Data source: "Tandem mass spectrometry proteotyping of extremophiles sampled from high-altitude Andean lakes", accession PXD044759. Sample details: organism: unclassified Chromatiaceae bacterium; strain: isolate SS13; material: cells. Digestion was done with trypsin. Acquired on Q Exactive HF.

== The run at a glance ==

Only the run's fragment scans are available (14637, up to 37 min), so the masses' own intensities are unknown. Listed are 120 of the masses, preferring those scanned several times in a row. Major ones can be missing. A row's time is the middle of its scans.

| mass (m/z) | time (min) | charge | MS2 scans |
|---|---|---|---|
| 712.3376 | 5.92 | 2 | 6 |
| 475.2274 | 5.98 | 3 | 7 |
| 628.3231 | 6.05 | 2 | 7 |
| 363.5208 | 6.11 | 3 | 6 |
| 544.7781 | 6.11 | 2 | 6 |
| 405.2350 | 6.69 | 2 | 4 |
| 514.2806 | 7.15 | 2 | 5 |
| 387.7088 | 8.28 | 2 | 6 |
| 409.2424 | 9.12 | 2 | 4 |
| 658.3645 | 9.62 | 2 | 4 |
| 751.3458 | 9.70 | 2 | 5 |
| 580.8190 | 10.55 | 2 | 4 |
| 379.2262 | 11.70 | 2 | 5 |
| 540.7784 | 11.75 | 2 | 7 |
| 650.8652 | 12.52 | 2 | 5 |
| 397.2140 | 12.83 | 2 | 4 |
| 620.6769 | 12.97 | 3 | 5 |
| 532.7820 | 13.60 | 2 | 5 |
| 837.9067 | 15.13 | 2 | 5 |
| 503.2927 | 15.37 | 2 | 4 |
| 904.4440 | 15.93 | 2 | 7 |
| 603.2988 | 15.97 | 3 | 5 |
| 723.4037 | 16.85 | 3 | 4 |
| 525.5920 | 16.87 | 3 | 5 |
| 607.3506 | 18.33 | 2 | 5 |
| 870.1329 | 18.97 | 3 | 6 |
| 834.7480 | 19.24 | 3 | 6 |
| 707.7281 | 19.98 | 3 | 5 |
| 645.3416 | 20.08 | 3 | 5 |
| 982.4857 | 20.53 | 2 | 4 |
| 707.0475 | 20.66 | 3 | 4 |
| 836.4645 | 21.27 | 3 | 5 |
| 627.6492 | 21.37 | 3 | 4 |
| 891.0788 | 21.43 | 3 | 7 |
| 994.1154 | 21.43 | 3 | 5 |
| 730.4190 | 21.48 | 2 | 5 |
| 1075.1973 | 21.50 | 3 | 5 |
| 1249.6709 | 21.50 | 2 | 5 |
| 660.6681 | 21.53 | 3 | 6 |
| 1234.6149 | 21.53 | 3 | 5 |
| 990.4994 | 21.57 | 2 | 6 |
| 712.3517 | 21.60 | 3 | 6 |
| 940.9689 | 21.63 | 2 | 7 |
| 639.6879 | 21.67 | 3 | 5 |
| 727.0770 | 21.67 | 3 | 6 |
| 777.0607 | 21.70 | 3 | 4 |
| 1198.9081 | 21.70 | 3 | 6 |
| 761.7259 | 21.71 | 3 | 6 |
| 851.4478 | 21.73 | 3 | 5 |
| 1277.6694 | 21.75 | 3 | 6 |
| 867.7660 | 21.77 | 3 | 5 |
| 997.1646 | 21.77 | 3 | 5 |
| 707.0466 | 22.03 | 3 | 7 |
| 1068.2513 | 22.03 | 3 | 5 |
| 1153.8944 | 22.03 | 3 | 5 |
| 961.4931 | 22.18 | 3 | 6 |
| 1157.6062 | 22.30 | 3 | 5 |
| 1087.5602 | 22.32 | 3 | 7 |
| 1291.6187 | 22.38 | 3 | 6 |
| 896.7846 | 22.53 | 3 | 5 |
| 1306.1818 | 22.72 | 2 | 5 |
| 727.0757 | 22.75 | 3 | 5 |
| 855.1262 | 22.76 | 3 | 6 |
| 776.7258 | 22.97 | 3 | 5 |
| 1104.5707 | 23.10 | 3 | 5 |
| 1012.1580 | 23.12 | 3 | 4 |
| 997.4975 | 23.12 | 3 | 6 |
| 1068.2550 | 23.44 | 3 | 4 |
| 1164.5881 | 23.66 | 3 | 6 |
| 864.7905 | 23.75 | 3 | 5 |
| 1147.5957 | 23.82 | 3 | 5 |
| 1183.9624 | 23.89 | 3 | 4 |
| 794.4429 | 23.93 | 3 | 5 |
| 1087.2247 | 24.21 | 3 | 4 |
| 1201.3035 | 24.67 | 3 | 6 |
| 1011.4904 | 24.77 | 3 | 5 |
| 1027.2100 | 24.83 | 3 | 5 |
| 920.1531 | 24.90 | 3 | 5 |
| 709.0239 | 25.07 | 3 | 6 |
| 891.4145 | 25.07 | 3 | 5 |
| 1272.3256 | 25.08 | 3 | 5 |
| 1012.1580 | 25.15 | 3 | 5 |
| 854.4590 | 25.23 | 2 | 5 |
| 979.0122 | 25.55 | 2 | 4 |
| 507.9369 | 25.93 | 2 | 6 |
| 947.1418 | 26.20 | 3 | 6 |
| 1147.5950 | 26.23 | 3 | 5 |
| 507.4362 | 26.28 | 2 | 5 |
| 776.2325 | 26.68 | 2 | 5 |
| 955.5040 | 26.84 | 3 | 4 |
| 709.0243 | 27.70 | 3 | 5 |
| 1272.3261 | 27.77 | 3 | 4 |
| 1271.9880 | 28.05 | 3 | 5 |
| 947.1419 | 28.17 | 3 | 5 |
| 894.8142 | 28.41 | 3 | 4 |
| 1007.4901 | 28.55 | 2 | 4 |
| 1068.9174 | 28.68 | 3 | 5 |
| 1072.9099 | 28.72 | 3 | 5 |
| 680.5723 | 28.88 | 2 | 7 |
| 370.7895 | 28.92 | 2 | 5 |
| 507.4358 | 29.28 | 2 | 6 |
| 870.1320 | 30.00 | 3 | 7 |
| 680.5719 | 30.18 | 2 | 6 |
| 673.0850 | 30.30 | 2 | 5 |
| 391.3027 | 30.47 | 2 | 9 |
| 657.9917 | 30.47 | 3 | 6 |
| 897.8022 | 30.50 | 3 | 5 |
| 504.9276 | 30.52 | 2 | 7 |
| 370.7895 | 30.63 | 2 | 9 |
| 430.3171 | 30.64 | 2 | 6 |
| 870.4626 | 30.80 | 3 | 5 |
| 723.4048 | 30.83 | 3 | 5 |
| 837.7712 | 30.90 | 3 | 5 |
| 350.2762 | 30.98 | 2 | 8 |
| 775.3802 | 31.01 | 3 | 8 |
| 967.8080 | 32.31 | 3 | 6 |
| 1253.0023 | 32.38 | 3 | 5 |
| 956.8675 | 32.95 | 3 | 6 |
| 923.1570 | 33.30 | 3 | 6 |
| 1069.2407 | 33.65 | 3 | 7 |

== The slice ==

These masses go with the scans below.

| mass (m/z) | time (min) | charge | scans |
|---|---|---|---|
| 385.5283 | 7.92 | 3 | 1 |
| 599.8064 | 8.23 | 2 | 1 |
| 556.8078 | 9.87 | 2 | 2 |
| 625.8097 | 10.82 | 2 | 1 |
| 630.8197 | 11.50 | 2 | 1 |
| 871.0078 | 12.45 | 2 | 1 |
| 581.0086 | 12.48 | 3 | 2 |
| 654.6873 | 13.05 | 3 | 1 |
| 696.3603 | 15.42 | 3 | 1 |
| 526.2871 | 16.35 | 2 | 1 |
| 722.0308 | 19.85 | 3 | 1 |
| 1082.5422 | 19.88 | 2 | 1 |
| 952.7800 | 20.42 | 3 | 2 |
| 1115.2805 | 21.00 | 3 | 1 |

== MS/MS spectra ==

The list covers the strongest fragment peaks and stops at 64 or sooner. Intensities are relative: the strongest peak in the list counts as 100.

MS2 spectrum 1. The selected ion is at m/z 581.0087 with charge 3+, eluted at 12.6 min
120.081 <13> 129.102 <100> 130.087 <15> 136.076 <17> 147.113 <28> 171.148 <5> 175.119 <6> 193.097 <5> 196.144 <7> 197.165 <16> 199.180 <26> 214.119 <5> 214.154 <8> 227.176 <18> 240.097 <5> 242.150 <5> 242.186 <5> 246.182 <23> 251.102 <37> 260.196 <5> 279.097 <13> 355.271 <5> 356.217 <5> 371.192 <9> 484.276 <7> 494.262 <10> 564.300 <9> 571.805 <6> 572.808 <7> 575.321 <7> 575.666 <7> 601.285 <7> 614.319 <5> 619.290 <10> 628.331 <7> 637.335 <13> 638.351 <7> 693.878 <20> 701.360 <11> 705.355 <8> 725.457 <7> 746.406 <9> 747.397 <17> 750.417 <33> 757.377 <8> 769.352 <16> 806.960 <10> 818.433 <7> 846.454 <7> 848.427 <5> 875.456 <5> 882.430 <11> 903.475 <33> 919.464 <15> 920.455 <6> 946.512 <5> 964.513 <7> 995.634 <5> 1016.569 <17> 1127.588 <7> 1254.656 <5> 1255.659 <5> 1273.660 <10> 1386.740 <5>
Top hit: KIIIEQLGVKEDEVK (very high)
Identified fragments:
129.10  y1-H2O
750.42  y13(2+)
903.48  y8
147.11  y1
246.18  y2
693.88  y12(2+)
1016.57  y9
130.09  y1-NH3
637.34  y11(2+)
806.96  y14(2+)
1273.66  y11
619.29  y5
371.19  int. IEQ
564.30  y10-NH3(2+)
601.29  y5-H2O
484.28  int. IIEQ
1127.59  y10-NH3
725.46  b6
572.81  y10(2+)
628.33  y11-H2O(2+)
846.45  y7
355.27  b3
1255.66  y11-H2O
1386.74  y12
356.22  int. IIE
242.19  b2

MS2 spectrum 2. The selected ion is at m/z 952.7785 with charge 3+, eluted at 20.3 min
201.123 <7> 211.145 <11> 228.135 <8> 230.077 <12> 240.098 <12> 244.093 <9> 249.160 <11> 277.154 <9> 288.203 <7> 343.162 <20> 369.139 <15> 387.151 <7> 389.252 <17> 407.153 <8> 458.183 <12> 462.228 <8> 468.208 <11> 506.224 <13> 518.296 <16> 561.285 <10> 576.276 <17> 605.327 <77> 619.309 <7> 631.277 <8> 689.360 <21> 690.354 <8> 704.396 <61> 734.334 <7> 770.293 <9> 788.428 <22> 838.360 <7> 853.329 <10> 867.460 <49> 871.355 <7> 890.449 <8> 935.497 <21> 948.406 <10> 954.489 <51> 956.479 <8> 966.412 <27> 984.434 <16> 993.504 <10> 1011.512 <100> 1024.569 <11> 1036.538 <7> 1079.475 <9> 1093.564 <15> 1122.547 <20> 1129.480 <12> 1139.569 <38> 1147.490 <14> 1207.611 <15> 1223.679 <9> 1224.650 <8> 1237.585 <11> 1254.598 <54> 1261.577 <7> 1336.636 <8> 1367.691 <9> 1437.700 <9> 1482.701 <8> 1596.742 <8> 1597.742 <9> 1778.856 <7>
Top hit: AGYDSFETLYINDLDQGSYVSETIR (very high)
Identified fragments:
1011.51  y9
605.33  y5
704.40  y6
1254.60  y11
954.49  y8
867.46  y7
1139.57  y10
966.41  b9-H2O
343.16  int. IND
1122.55  y10-NH3
389.25  y3
984.43  b9
518.30  y4
1147.49  b10
506.22  int. YIND
230.08  int. ND
1129.48  b10-H2O
1237.59  y11-NH3
249.16  int. LY-CO
993.50  y17(2+)
853.33  b8-H2O
561.29  y10-H2O(2+)
277.15  int. LY
1367.69  y12
244.09  int. DQ
770.29  b7
1597.74  y14 iso1
407.15  b4
1596.74  y14
228.14  int. IN
1482.70  y13
871.36  b8
288.20  y2

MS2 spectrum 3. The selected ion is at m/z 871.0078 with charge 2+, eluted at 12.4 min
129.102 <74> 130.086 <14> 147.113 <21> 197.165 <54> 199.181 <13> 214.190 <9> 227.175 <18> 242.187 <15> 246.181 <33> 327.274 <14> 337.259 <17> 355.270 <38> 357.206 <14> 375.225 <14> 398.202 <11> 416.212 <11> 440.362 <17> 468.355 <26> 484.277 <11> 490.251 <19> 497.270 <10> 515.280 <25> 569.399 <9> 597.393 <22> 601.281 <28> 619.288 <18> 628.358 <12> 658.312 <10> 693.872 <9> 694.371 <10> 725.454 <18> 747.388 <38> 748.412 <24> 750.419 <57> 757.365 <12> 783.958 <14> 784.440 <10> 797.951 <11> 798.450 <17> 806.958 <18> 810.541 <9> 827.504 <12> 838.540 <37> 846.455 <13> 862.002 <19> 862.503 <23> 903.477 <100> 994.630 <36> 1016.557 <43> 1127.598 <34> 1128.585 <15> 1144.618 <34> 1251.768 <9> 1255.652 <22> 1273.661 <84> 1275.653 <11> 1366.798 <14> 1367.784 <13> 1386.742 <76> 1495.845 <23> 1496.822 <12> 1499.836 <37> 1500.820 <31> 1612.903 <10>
The same neutral mass as scan 1, at another charge and at about the same time. Shared peaks include that scan's y7, y8, y9, y11, y12, y12(2+), y13(2+) and y14(2+).
Top hit: KIIIEQLGVKEDEVK (very high)
Identified fragments:
903.48  y8
1273.66  y11
1386.74  y12
129.10  y1-H2O
750.42  y13(2+)
1016.56  y9
747.39  y6
355.27  b3
838.54  b7
1499.84  y13
994.63  b9
1127.60  y10-NH3
1144.62  y10
246.18  y2
601.28  y5-H2O
468.36  b4
748.41  b13(2+)
862.50  p-NH3(2+)
1495.85  b13
597.39  b5
1255.65  y11-H2O
147.11  y1
862.00  p-H2O(2+)
490.25  y4
227.18  int. II
806.96  y14(2+)
725.45  b6
619.29  y5
337.26  b3-H2O
798.45  y14-NH3(2+)
440.36  a4
242.19  b2
1366.80  b12
327.27  a3
130.09  y1-NH3
375.23  y3
199.18  int. II-CO
846.46  y7
797.95  b14(2+)
484.28  int. IIEQ
694.37  y12(2+) iso1
1612.90  y14
1251.77  b11
569.40  a5
214.19  a2
810.54  a7
693.87  y12(2+)

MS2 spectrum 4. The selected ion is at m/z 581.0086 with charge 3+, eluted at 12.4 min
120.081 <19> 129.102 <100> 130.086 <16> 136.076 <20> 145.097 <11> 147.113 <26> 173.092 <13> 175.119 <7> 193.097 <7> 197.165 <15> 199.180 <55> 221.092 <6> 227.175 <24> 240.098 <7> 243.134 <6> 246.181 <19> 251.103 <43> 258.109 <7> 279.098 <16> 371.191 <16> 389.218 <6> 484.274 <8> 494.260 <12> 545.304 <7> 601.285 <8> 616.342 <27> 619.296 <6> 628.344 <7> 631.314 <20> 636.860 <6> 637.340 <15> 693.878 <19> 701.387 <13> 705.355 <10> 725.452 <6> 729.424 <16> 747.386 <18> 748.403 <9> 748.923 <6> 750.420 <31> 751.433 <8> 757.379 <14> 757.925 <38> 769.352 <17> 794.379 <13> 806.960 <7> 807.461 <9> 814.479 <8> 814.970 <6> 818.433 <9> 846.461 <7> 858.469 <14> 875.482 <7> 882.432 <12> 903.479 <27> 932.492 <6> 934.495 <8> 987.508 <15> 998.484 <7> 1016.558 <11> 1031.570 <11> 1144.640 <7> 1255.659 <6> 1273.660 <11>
The same precursor as scan 1 and at about the same time. The peaks in common include that scan's y7, y8, y9, y11, y11(2+), y12(2+), y13(2+) and y14(2+).
Top hit: KIIIEQLGVKEDEVK (very high)
Identified fragments:
129.10  y1-H2O
750.42  y13(2+)
903.48  y8
147.11  y1
693.88  y12(2+)
246.18  y2
747.39  y6
130.09  y1-NH3
371.19  int. IEQ
637.34  y11(2+)
1016.56  y9
1273.66  y11
807.46  y14(2+) iso1
601.29  y5-H2O
484.27  int. IIEQ
806.96  y14(2+)
1144.64  y10
846.46  y7
725.45  b6
1255.66  y11-H2O
619.30  y5

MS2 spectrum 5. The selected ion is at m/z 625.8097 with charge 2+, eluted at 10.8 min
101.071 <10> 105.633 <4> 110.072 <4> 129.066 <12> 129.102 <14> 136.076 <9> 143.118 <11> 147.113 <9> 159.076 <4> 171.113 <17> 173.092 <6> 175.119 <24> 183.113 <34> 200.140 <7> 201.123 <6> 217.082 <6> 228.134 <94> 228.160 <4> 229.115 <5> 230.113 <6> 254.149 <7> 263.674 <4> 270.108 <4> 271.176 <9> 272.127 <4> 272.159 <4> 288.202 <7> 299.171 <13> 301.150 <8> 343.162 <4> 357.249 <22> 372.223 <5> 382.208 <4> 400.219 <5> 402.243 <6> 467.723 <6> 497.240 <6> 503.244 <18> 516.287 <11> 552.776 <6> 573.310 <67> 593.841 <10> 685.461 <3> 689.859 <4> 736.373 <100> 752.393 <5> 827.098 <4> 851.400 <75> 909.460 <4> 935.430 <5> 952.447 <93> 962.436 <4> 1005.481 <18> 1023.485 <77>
Top hit: GAVATDYGNNIR (very high)
Identified fragments:
736.37  y6
228.13  b3
952.45  y8
1023.49  y9
851.40  y7
573.31  y5
175.12  y1
1005.48  y9-H2O
503.24  y9-H2O(2+)
171.11  int. AV
299.17  b4
129.07  b2
143.12  int. AV-CO
516.29  y4
101.07  a2
136.08  imm. Y
271.18  y2-NH3
200.14  a3
288.20  y2
254.15  int. VAT-H2O
552.78  y10-H2O(2+)
217.08  int. TD
173.09  int. AT
467.72  y8-H2O(2+)
497.24  b6-H2O
402.24  y3
400.22  b5
935.43  y8-NH3
372.22  a5
272.16  int. VAT
382.21  b5-H2O

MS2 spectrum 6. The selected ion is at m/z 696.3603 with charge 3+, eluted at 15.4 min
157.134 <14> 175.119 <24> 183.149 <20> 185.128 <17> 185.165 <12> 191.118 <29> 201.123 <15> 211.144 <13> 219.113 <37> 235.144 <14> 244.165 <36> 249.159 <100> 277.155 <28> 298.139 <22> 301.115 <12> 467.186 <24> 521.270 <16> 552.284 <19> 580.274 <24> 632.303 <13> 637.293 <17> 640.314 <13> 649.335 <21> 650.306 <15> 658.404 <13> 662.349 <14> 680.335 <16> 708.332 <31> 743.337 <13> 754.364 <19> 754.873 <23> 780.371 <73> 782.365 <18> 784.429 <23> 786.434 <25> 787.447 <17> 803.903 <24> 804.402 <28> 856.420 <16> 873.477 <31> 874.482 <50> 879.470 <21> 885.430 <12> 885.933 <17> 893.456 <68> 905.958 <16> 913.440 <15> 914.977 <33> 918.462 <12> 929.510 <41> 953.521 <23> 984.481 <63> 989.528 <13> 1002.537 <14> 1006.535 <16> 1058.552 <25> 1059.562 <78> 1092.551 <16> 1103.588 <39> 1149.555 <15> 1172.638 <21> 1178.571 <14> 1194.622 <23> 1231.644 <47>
Top hit: YLAEEHIGAPIIMQNYPK (very high)
Identified fragments:
249.16  a2
780.37  y6
893.46  y7
984.48  b9
1231.64  y11
1103.59  y9
244.17  y2
277.16  b2
467.19  int. AEEH
1194.62  b11
649.34  y5
856.42  b7
905.96  y16(2+)
521.27  y4
1006.54  y8
913.44  b8
743.34  b6
632.30  y5-NH3

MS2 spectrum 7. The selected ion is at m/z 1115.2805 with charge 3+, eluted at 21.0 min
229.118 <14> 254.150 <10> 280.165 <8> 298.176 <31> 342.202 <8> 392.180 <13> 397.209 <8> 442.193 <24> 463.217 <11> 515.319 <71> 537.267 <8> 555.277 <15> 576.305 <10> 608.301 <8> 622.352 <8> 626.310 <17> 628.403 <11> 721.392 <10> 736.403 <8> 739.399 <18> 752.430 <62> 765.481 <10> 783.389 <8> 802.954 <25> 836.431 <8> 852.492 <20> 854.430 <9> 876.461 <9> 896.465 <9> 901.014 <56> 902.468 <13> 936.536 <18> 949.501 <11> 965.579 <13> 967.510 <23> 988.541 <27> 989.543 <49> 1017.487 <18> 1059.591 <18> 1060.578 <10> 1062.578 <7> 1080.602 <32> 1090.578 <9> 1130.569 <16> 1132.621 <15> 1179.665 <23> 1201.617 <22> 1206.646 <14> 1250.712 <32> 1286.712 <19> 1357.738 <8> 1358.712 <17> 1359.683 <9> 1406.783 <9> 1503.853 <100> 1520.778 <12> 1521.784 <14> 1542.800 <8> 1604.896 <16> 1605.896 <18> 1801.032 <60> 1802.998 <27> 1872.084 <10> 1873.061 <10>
Top hit: LDLPAGTDLALYDLAPVTPGVAVDLSHIPTAVK with an M+1 precursor (very high)
Identified fragments:
1503.85  y15
515.32  y5
752.43  y15(2+)
1801.03  y18
901.01  y18(2+)
1250.71  y12
1080.60  b11
298.18  int. PVT
802.95  y16(2+)
442.19  int. PAGTD
967.51  b10
1179.67  y11
852.49  y8
936.54  y19(2+)
1605.90  y16 iso1
1604.90  y16
555.28  int. PAGTDL
229.12  b2
965.58  y9
392.18  int. LYD
463.22  int. ALYD
949.50  b10-H2O
628.40  y6
1872.08  y19
254.15  int. PGV
1406.78  y14
896.47  b9
342.20  b3
1542.80  b15
280.17  int. PVT-H2O
397.21  int. DLPA
783.39  b8
1062.58  b11-H2O

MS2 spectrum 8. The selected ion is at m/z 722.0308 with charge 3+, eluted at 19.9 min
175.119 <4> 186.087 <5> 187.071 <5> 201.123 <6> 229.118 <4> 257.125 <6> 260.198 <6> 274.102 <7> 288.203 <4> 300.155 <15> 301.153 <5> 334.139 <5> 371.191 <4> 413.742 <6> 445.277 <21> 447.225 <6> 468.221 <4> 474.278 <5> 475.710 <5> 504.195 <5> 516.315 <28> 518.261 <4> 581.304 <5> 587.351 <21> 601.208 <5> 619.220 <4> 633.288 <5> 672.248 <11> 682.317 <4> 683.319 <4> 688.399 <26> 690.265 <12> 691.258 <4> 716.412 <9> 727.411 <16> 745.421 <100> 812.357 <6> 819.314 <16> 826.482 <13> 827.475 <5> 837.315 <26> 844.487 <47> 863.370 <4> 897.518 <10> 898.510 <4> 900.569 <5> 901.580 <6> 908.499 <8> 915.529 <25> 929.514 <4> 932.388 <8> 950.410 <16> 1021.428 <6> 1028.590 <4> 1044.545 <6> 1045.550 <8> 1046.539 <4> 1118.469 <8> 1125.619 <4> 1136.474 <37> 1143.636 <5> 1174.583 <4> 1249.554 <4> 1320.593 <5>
Top hit: SGETEDAFIADLAVGTAAGQIK (very high)
Identified fragments:
745.42  y8
844.49  y9
1136.47  b11
516.32  y5
688.40  y7
915.53  y10
445.28  y4
587.35  y6
950.41  b9
727.41  y8-H2O
819.31  b8-H2O
300.16  int. IAD
826.48  y9-H2O
690.27  b7
672.25  b7-H2O
897.52  y10-H2O
1118.47  b11-H2O
932.39  b9-H2O
274.10  b3
260.20  y2
447.23  int. DAFI
201.12  int. DL-CO
257.13  int. AGQ
413.74  y9-H2O(2+)
1320.59  b13
187.07  int. GE
301.15  int. GTAA
601.21  b6-H2O
186.09  int. GQ
504.20  b5
1143.64  y12
334.14  int. DAF
619.22  b6
1249.55  b12
229.12  int. DL
898.51  y10-NH3
371.19  int. ADLA
1125.62  y12-H2O

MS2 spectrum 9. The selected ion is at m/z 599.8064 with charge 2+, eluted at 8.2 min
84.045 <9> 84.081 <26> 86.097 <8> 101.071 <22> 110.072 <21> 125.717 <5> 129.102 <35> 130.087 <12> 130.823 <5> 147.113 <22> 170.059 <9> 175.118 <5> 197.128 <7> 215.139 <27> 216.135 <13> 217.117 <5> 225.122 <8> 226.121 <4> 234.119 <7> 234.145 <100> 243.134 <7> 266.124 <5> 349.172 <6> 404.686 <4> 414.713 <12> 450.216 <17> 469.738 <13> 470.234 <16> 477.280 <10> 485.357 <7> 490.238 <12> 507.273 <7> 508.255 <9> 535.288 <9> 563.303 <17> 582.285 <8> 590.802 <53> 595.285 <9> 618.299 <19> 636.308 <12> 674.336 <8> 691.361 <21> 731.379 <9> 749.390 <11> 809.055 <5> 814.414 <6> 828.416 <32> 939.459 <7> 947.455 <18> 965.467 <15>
Top hit: ELQHQLTDSK (very high)
Identified fragments:
234.15  y2
590.80  p-H2O(2+)
129.10  y1-H2O
828.42  y7
215.14  a2
84.08  imm. K-NH3
101.07  imm. Q
147.11  y1
691.36  y6
110.07  imm. H
618.30  b5-H2O
947.46  b8-H2O
563.30  y5
450.22  y4
470.23  y8-NH3(2+)
965.47  b8
469.74  y8-H2O(2+)
216.14  y2-H2O
636.31  b5
490.24  b4-H2O
130.09  y1-NH3
414.71  y7(2+)
749.39  b6
84.05  imm. E-H2O
508.26  b4
535.29  y9(2+)
731.38  b6-H2O
225.12  b2-H2O
86.10  imm. L/I
674.34  y6-NH3
939.46  y8-NH3
243.13  b2
349.17  y3
266.12  int. QH
217.12  y2-NH3

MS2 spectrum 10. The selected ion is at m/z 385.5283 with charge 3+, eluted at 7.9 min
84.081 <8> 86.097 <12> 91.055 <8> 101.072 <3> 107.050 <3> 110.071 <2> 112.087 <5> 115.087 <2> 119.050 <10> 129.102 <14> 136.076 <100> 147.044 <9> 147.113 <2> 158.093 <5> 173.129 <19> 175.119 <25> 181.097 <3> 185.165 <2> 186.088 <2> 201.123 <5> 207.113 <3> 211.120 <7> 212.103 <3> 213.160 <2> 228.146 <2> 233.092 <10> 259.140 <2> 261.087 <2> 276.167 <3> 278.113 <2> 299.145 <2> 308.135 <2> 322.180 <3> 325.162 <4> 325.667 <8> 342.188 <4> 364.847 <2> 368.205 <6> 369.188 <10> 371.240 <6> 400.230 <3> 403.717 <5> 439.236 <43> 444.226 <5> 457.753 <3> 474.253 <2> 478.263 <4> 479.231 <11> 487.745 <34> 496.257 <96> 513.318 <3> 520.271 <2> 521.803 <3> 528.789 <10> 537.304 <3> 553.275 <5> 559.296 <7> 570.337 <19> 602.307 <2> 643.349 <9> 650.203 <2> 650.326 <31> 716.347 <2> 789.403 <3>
Top hit: YNARPGGYTR (very high)
Identified fragments:
136.08  imm. Y
496.26  y4
439.24  y3
487.75  y9-NH3(2+)
650.33  y6
175.12  y1
479.23  y4-NH3
325.67  y6(2+)
368.21  int. RPGG
112.09  imm. R-NH3
158.09  y1-NH3
553.28  y5
403.72  y7(2+)
342.19  int. NAR
276.17  y2
789.40  y7-NH3
212.10  int. PGG
602.31  b5
278.11  b2
261.09  b2-NH3
228.15  int. AR
716.35  b7
259.14  y2-NH3
186.09  int. NA

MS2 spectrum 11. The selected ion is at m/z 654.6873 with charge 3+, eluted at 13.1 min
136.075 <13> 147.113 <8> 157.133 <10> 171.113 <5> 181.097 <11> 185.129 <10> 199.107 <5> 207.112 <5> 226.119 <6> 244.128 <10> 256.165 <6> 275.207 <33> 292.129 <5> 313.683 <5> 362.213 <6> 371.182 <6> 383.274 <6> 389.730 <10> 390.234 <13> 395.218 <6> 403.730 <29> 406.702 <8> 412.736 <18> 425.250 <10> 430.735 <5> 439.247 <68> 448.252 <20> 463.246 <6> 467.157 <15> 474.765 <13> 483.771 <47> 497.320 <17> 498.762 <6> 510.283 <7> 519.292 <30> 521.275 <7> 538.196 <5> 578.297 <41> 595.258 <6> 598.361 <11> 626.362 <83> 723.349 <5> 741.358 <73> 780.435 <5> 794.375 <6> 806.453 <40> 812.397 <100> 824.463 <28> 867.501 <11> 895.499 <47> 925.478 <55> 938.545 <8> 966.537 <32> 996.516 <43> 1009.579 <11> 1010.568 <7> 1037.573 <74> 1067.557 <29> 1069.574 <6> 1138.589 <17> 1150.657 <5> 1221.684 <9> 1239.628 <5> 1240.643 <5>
Top hit: RIINEPTAAALAYGMDKK (very high)
Identified fragments:
812.40  y7
626.36  b5
1037.57  b10
741.36  y6
439.25  b8-H2O(2+)
925.48  y8
895.50  b8
483.77  b9(2+)
996.52  y9
578.30  y5
806.45  b7-H2O
275.21  y2
966.54  b9
519.29  b10(2+)
1067.56  y10
403.73  b7-H2O(2+)
824.46  b7
448.25  b8(2+)
412.74  b7(2+)
1138.59  y11
497.32  b4
467.16  int. YGMD
474.77  b9-H2O(2+)
390.23  y3
136.08  imm. Y
867.50  a8
181.10  int. PT-H2O
1009.58  a10
157.13  int. AL-CO
185.13  int. AL
244.13  int. DK
1221.68  b12
147.11  y1
938.55  a9
406.70  y7(2+)
510.28  b10-H2O(2+)
521.28  y4
256.17  int. AAL
463.25  y8(2+)
498.76  y9(2+)
362.21  b6(2+)
383.27  b3
371.18  y6(2+)
199.11  int. PT
723.35  y6-H2O
292.13  int. AYG
171.11  int. PT-CO
1239.63  y12
1150.66  b11
313.68  b5(2+)

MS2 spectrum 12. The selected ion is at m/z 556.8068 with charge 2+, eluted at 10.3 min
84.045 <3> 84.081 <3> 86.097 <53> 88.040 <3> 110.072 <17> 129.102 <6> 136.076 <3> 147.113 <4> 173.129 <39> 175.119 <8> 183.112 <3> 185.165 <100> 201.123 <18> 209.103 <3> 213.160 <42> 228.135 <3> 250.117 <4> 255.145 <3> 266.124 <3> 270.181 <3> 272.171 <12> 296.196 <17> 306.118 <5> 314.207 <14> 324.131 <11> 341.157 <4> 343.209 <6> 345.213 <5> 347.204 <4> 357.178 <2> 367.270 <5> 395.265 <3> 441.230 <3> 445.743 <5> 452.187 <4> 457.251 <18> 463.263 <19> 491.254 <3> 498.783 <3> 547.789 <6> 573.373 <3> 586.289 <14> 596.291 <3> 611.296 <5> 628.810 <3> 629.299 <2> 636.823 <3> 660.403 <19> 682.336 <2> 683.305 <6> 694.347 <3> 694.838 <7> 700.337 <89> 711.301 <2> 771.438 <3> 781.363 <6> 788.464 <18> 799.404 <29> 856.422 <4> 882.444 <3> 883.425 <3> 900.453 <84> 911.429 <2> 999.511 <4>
Top hit: LVTVNENAPR (very high)
Identified fragments:
185.17  a2
700.34  y6
900.45  y8
86.10  imm. L/I
213.16  b2
173.13  int. VT-CO
799.40  y7
457.25  y4
201.12  int. VT
296.20  b3-H2O
314.21  b3
586.29  y5
272.17  y2
175.12  y1
343.21  y3
683.31  y6-NH3
255.15  y2-NH3
883.43  y8-NH3
491.25  y9-H2O(2+)
882.44  y8-H2O
84.05  imm. E-H2O
395.27  b4-H2O
183.11  int. VT-H2O

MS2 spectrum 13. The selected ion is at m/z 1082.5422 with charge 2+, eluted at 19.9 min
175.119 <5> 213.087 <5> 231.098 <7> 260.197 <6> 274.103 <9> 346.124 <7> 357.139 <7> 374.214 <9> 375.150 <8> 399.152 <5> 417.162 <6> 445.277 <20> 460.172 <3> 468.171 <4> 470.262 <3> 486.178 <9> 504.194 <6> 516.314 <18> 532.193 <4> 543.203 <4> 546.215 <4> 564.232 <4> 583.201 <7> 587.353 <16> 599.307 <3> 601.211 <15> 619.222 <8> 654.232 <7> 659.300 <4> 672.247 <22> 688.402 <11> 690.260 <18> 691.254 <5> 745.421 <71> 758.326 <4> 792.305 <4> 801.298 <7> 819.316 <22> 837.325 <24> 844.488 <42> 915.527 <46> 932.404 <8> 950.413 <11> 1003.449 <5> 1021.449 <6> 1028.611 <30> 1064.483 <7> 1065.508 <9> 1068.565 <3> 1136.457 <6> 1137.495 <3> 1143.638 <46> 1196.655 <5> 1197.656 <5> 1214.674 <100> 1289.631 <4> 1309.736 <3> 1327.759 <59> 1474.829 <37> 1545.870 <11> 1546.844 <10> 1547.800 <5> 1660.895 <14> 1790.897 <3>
The same neutral mass as scan 8, in a different charge state and at about the same time. Recurring here: scan 8's y4, y5, y6, y7, y8, y9, y10 and y12.
Top hit: SGETEDAFIADLAVGTAAGQIK (very high)
Identified fragments:
1214.67  y13
745.42  y8
1327.76  y14
915.53  y10
1143.64  y12
844.49  y9
1474.83  y15
1028.61  y11
837.33  b8
672.25  b7-H2O
819.32  b8-H2O
445.28  y4
516.31  y5
690.26  b7
587.35  y6
601.21  b6-H2O
1660.90  y17
1545.87  y16
688.40  y7
950.41  b9
274.10  b3
619.22  b6
932.40  b9-H2O
375.15  b4
357.14  b4-H2O
346.12  int. TED
231.10  int. ET
504.19  b5
1021.45  b10
417.16  int. GETE
260.20  y2
213.09  int. ET-H2O
1197.66  y13-NH3
1196.66  y13-H2O

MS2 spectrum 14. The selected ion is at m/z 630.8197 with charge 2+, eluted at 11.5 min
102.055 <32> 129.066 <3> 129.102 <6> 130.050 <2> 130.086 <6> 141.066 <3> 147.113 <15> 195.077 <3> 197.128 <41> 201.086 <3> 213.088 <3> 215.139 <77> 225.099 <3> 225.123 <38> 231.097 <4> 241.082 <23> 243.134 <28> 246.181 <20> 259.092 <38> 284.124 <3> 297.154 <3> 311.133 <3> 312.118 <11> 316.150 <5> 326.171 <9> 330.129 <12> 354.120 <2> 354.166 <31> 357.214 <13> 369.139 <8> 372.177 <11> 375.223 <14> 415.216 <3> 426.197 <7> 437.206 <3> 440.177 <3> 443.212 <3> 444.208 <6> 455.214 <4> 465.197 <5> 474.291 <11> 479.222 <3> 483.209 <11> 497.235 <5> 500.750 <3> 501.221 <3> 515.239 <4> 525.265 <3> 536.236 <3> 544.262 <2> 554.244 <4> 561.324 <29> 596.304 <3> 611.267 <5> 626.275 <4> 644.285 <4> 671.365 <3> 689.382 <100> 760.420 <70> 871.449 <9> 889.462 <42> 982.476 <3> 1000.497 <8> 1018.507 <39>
Top hit: ELEEAGASVEVK (very high)
Identified fragments:
689.38  y7
215.14  a2
760.42  y8
889.46  y9
1018.51  y10
225.12  b2-H2O
259.09  int. EE
102.06  a1
354.17  b3-H2O
561.32  y5
243.13  b2
241.08  int. EE-H2O
246.18  y2
147.11  y1
375.22  y3
357.21  y3-H2O
330.13  int. EEA
312.12  int. EEA-H2O
474.29  y4
483.21  b4-H2O
372.18  b3
871.45  y9-H2O
1000.50  y10-H2O
130.09  y1-NH3
129.10  y1-H2O
316.15  int. SVE
611.27  b6-H2O
554.24  b5-H2O
231.10  int. EE-CO
129.07  int. AG
443.21  int. LEEA
201.09  int. EA
415.22  int. SVEV
501.22  b4
500.75  y10-H2O(2+)

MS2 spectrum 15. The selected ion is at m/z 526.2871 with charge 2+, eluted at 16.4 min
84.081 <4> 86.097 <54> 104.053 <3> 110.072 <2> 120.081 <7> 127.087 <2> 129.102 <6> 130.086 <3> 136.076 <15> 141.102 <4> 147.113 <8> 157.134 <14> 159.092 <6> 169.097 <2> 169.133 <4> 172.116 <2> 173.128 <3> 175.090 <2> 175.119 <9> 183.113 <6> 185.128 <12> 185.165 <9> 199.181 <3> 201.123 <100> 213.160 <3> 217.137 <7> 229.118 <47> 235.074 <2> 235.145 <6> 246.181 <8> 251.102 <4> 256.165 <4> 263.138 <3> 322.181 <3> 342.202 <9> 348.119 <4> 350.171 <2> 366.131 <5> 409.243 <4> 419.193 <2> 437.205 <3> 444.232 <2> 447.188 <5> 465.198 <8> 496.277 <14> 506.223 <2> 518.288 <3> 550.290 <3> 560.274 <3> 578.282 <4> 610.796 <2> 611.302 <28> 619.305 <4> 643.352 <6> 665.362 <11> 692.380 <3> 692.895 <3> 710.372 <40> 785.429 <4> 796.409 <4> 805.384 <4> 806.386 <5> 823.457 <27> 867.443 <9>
Top hit: DLLVDSYVK (very high)
Identified fragments:
201.12  a2
86.10  imm. L/I
229.12  b2
710.37  y6
611.30  y5
823.46  y7
136.08  imm. Y
496.28  y4
342.20  b3
185.17  int. LV-CO
465.20  int. VDSY
147.11  y1
246.18  y2
235.15  int. YV-CO
129.10  y1-H2O
366.13  int. DSY
806.39  b7
84.08  imm. K-NH3
251.10  int. SY
348.12  int. DSY-H2O
409.24  y3
213.16  int. LV
130.09  y1-NH3
263.14  int. YV
350.17  int. SYV

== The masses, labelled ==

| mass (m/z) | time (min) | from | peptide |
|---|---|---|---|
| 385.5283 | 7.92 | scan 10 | YNARPGGYTR |
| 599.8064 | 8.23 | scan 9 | ELQHQLTDSK |
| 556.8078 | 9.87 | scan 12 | LVTVNENAPR |
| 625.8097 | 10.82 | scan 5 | GAVATDYGNNIR |
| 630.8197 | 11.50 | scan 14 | ELEEAGASVEVK |
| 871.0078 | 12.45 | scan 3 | KIIIEQLGVKEDEVK |
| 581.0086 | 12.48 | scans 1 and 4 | KIIIEQLGVKEDEVK |
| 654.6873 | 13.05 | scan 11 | RIINEPTAAALAYGMDKK |
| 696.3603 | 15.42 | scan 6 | YLAEEHIGAPIIMQNYPK |
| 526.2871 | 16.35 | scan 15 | DLLVDSYVK |
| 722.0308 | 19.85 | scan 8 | SGETEDAFIADLAVGTAAGQIK |
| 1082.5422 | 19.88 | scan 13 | SGETEDAFIADLAVGTAAGQIK |
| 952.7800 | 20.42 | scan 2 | AGYDSFETLYINDLDQGSYVSETIR |
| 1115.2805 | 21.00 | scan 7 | LDLPAGTDLALYDLAPVTPGVAVDLSHIPTAVK with an M+1 precursor |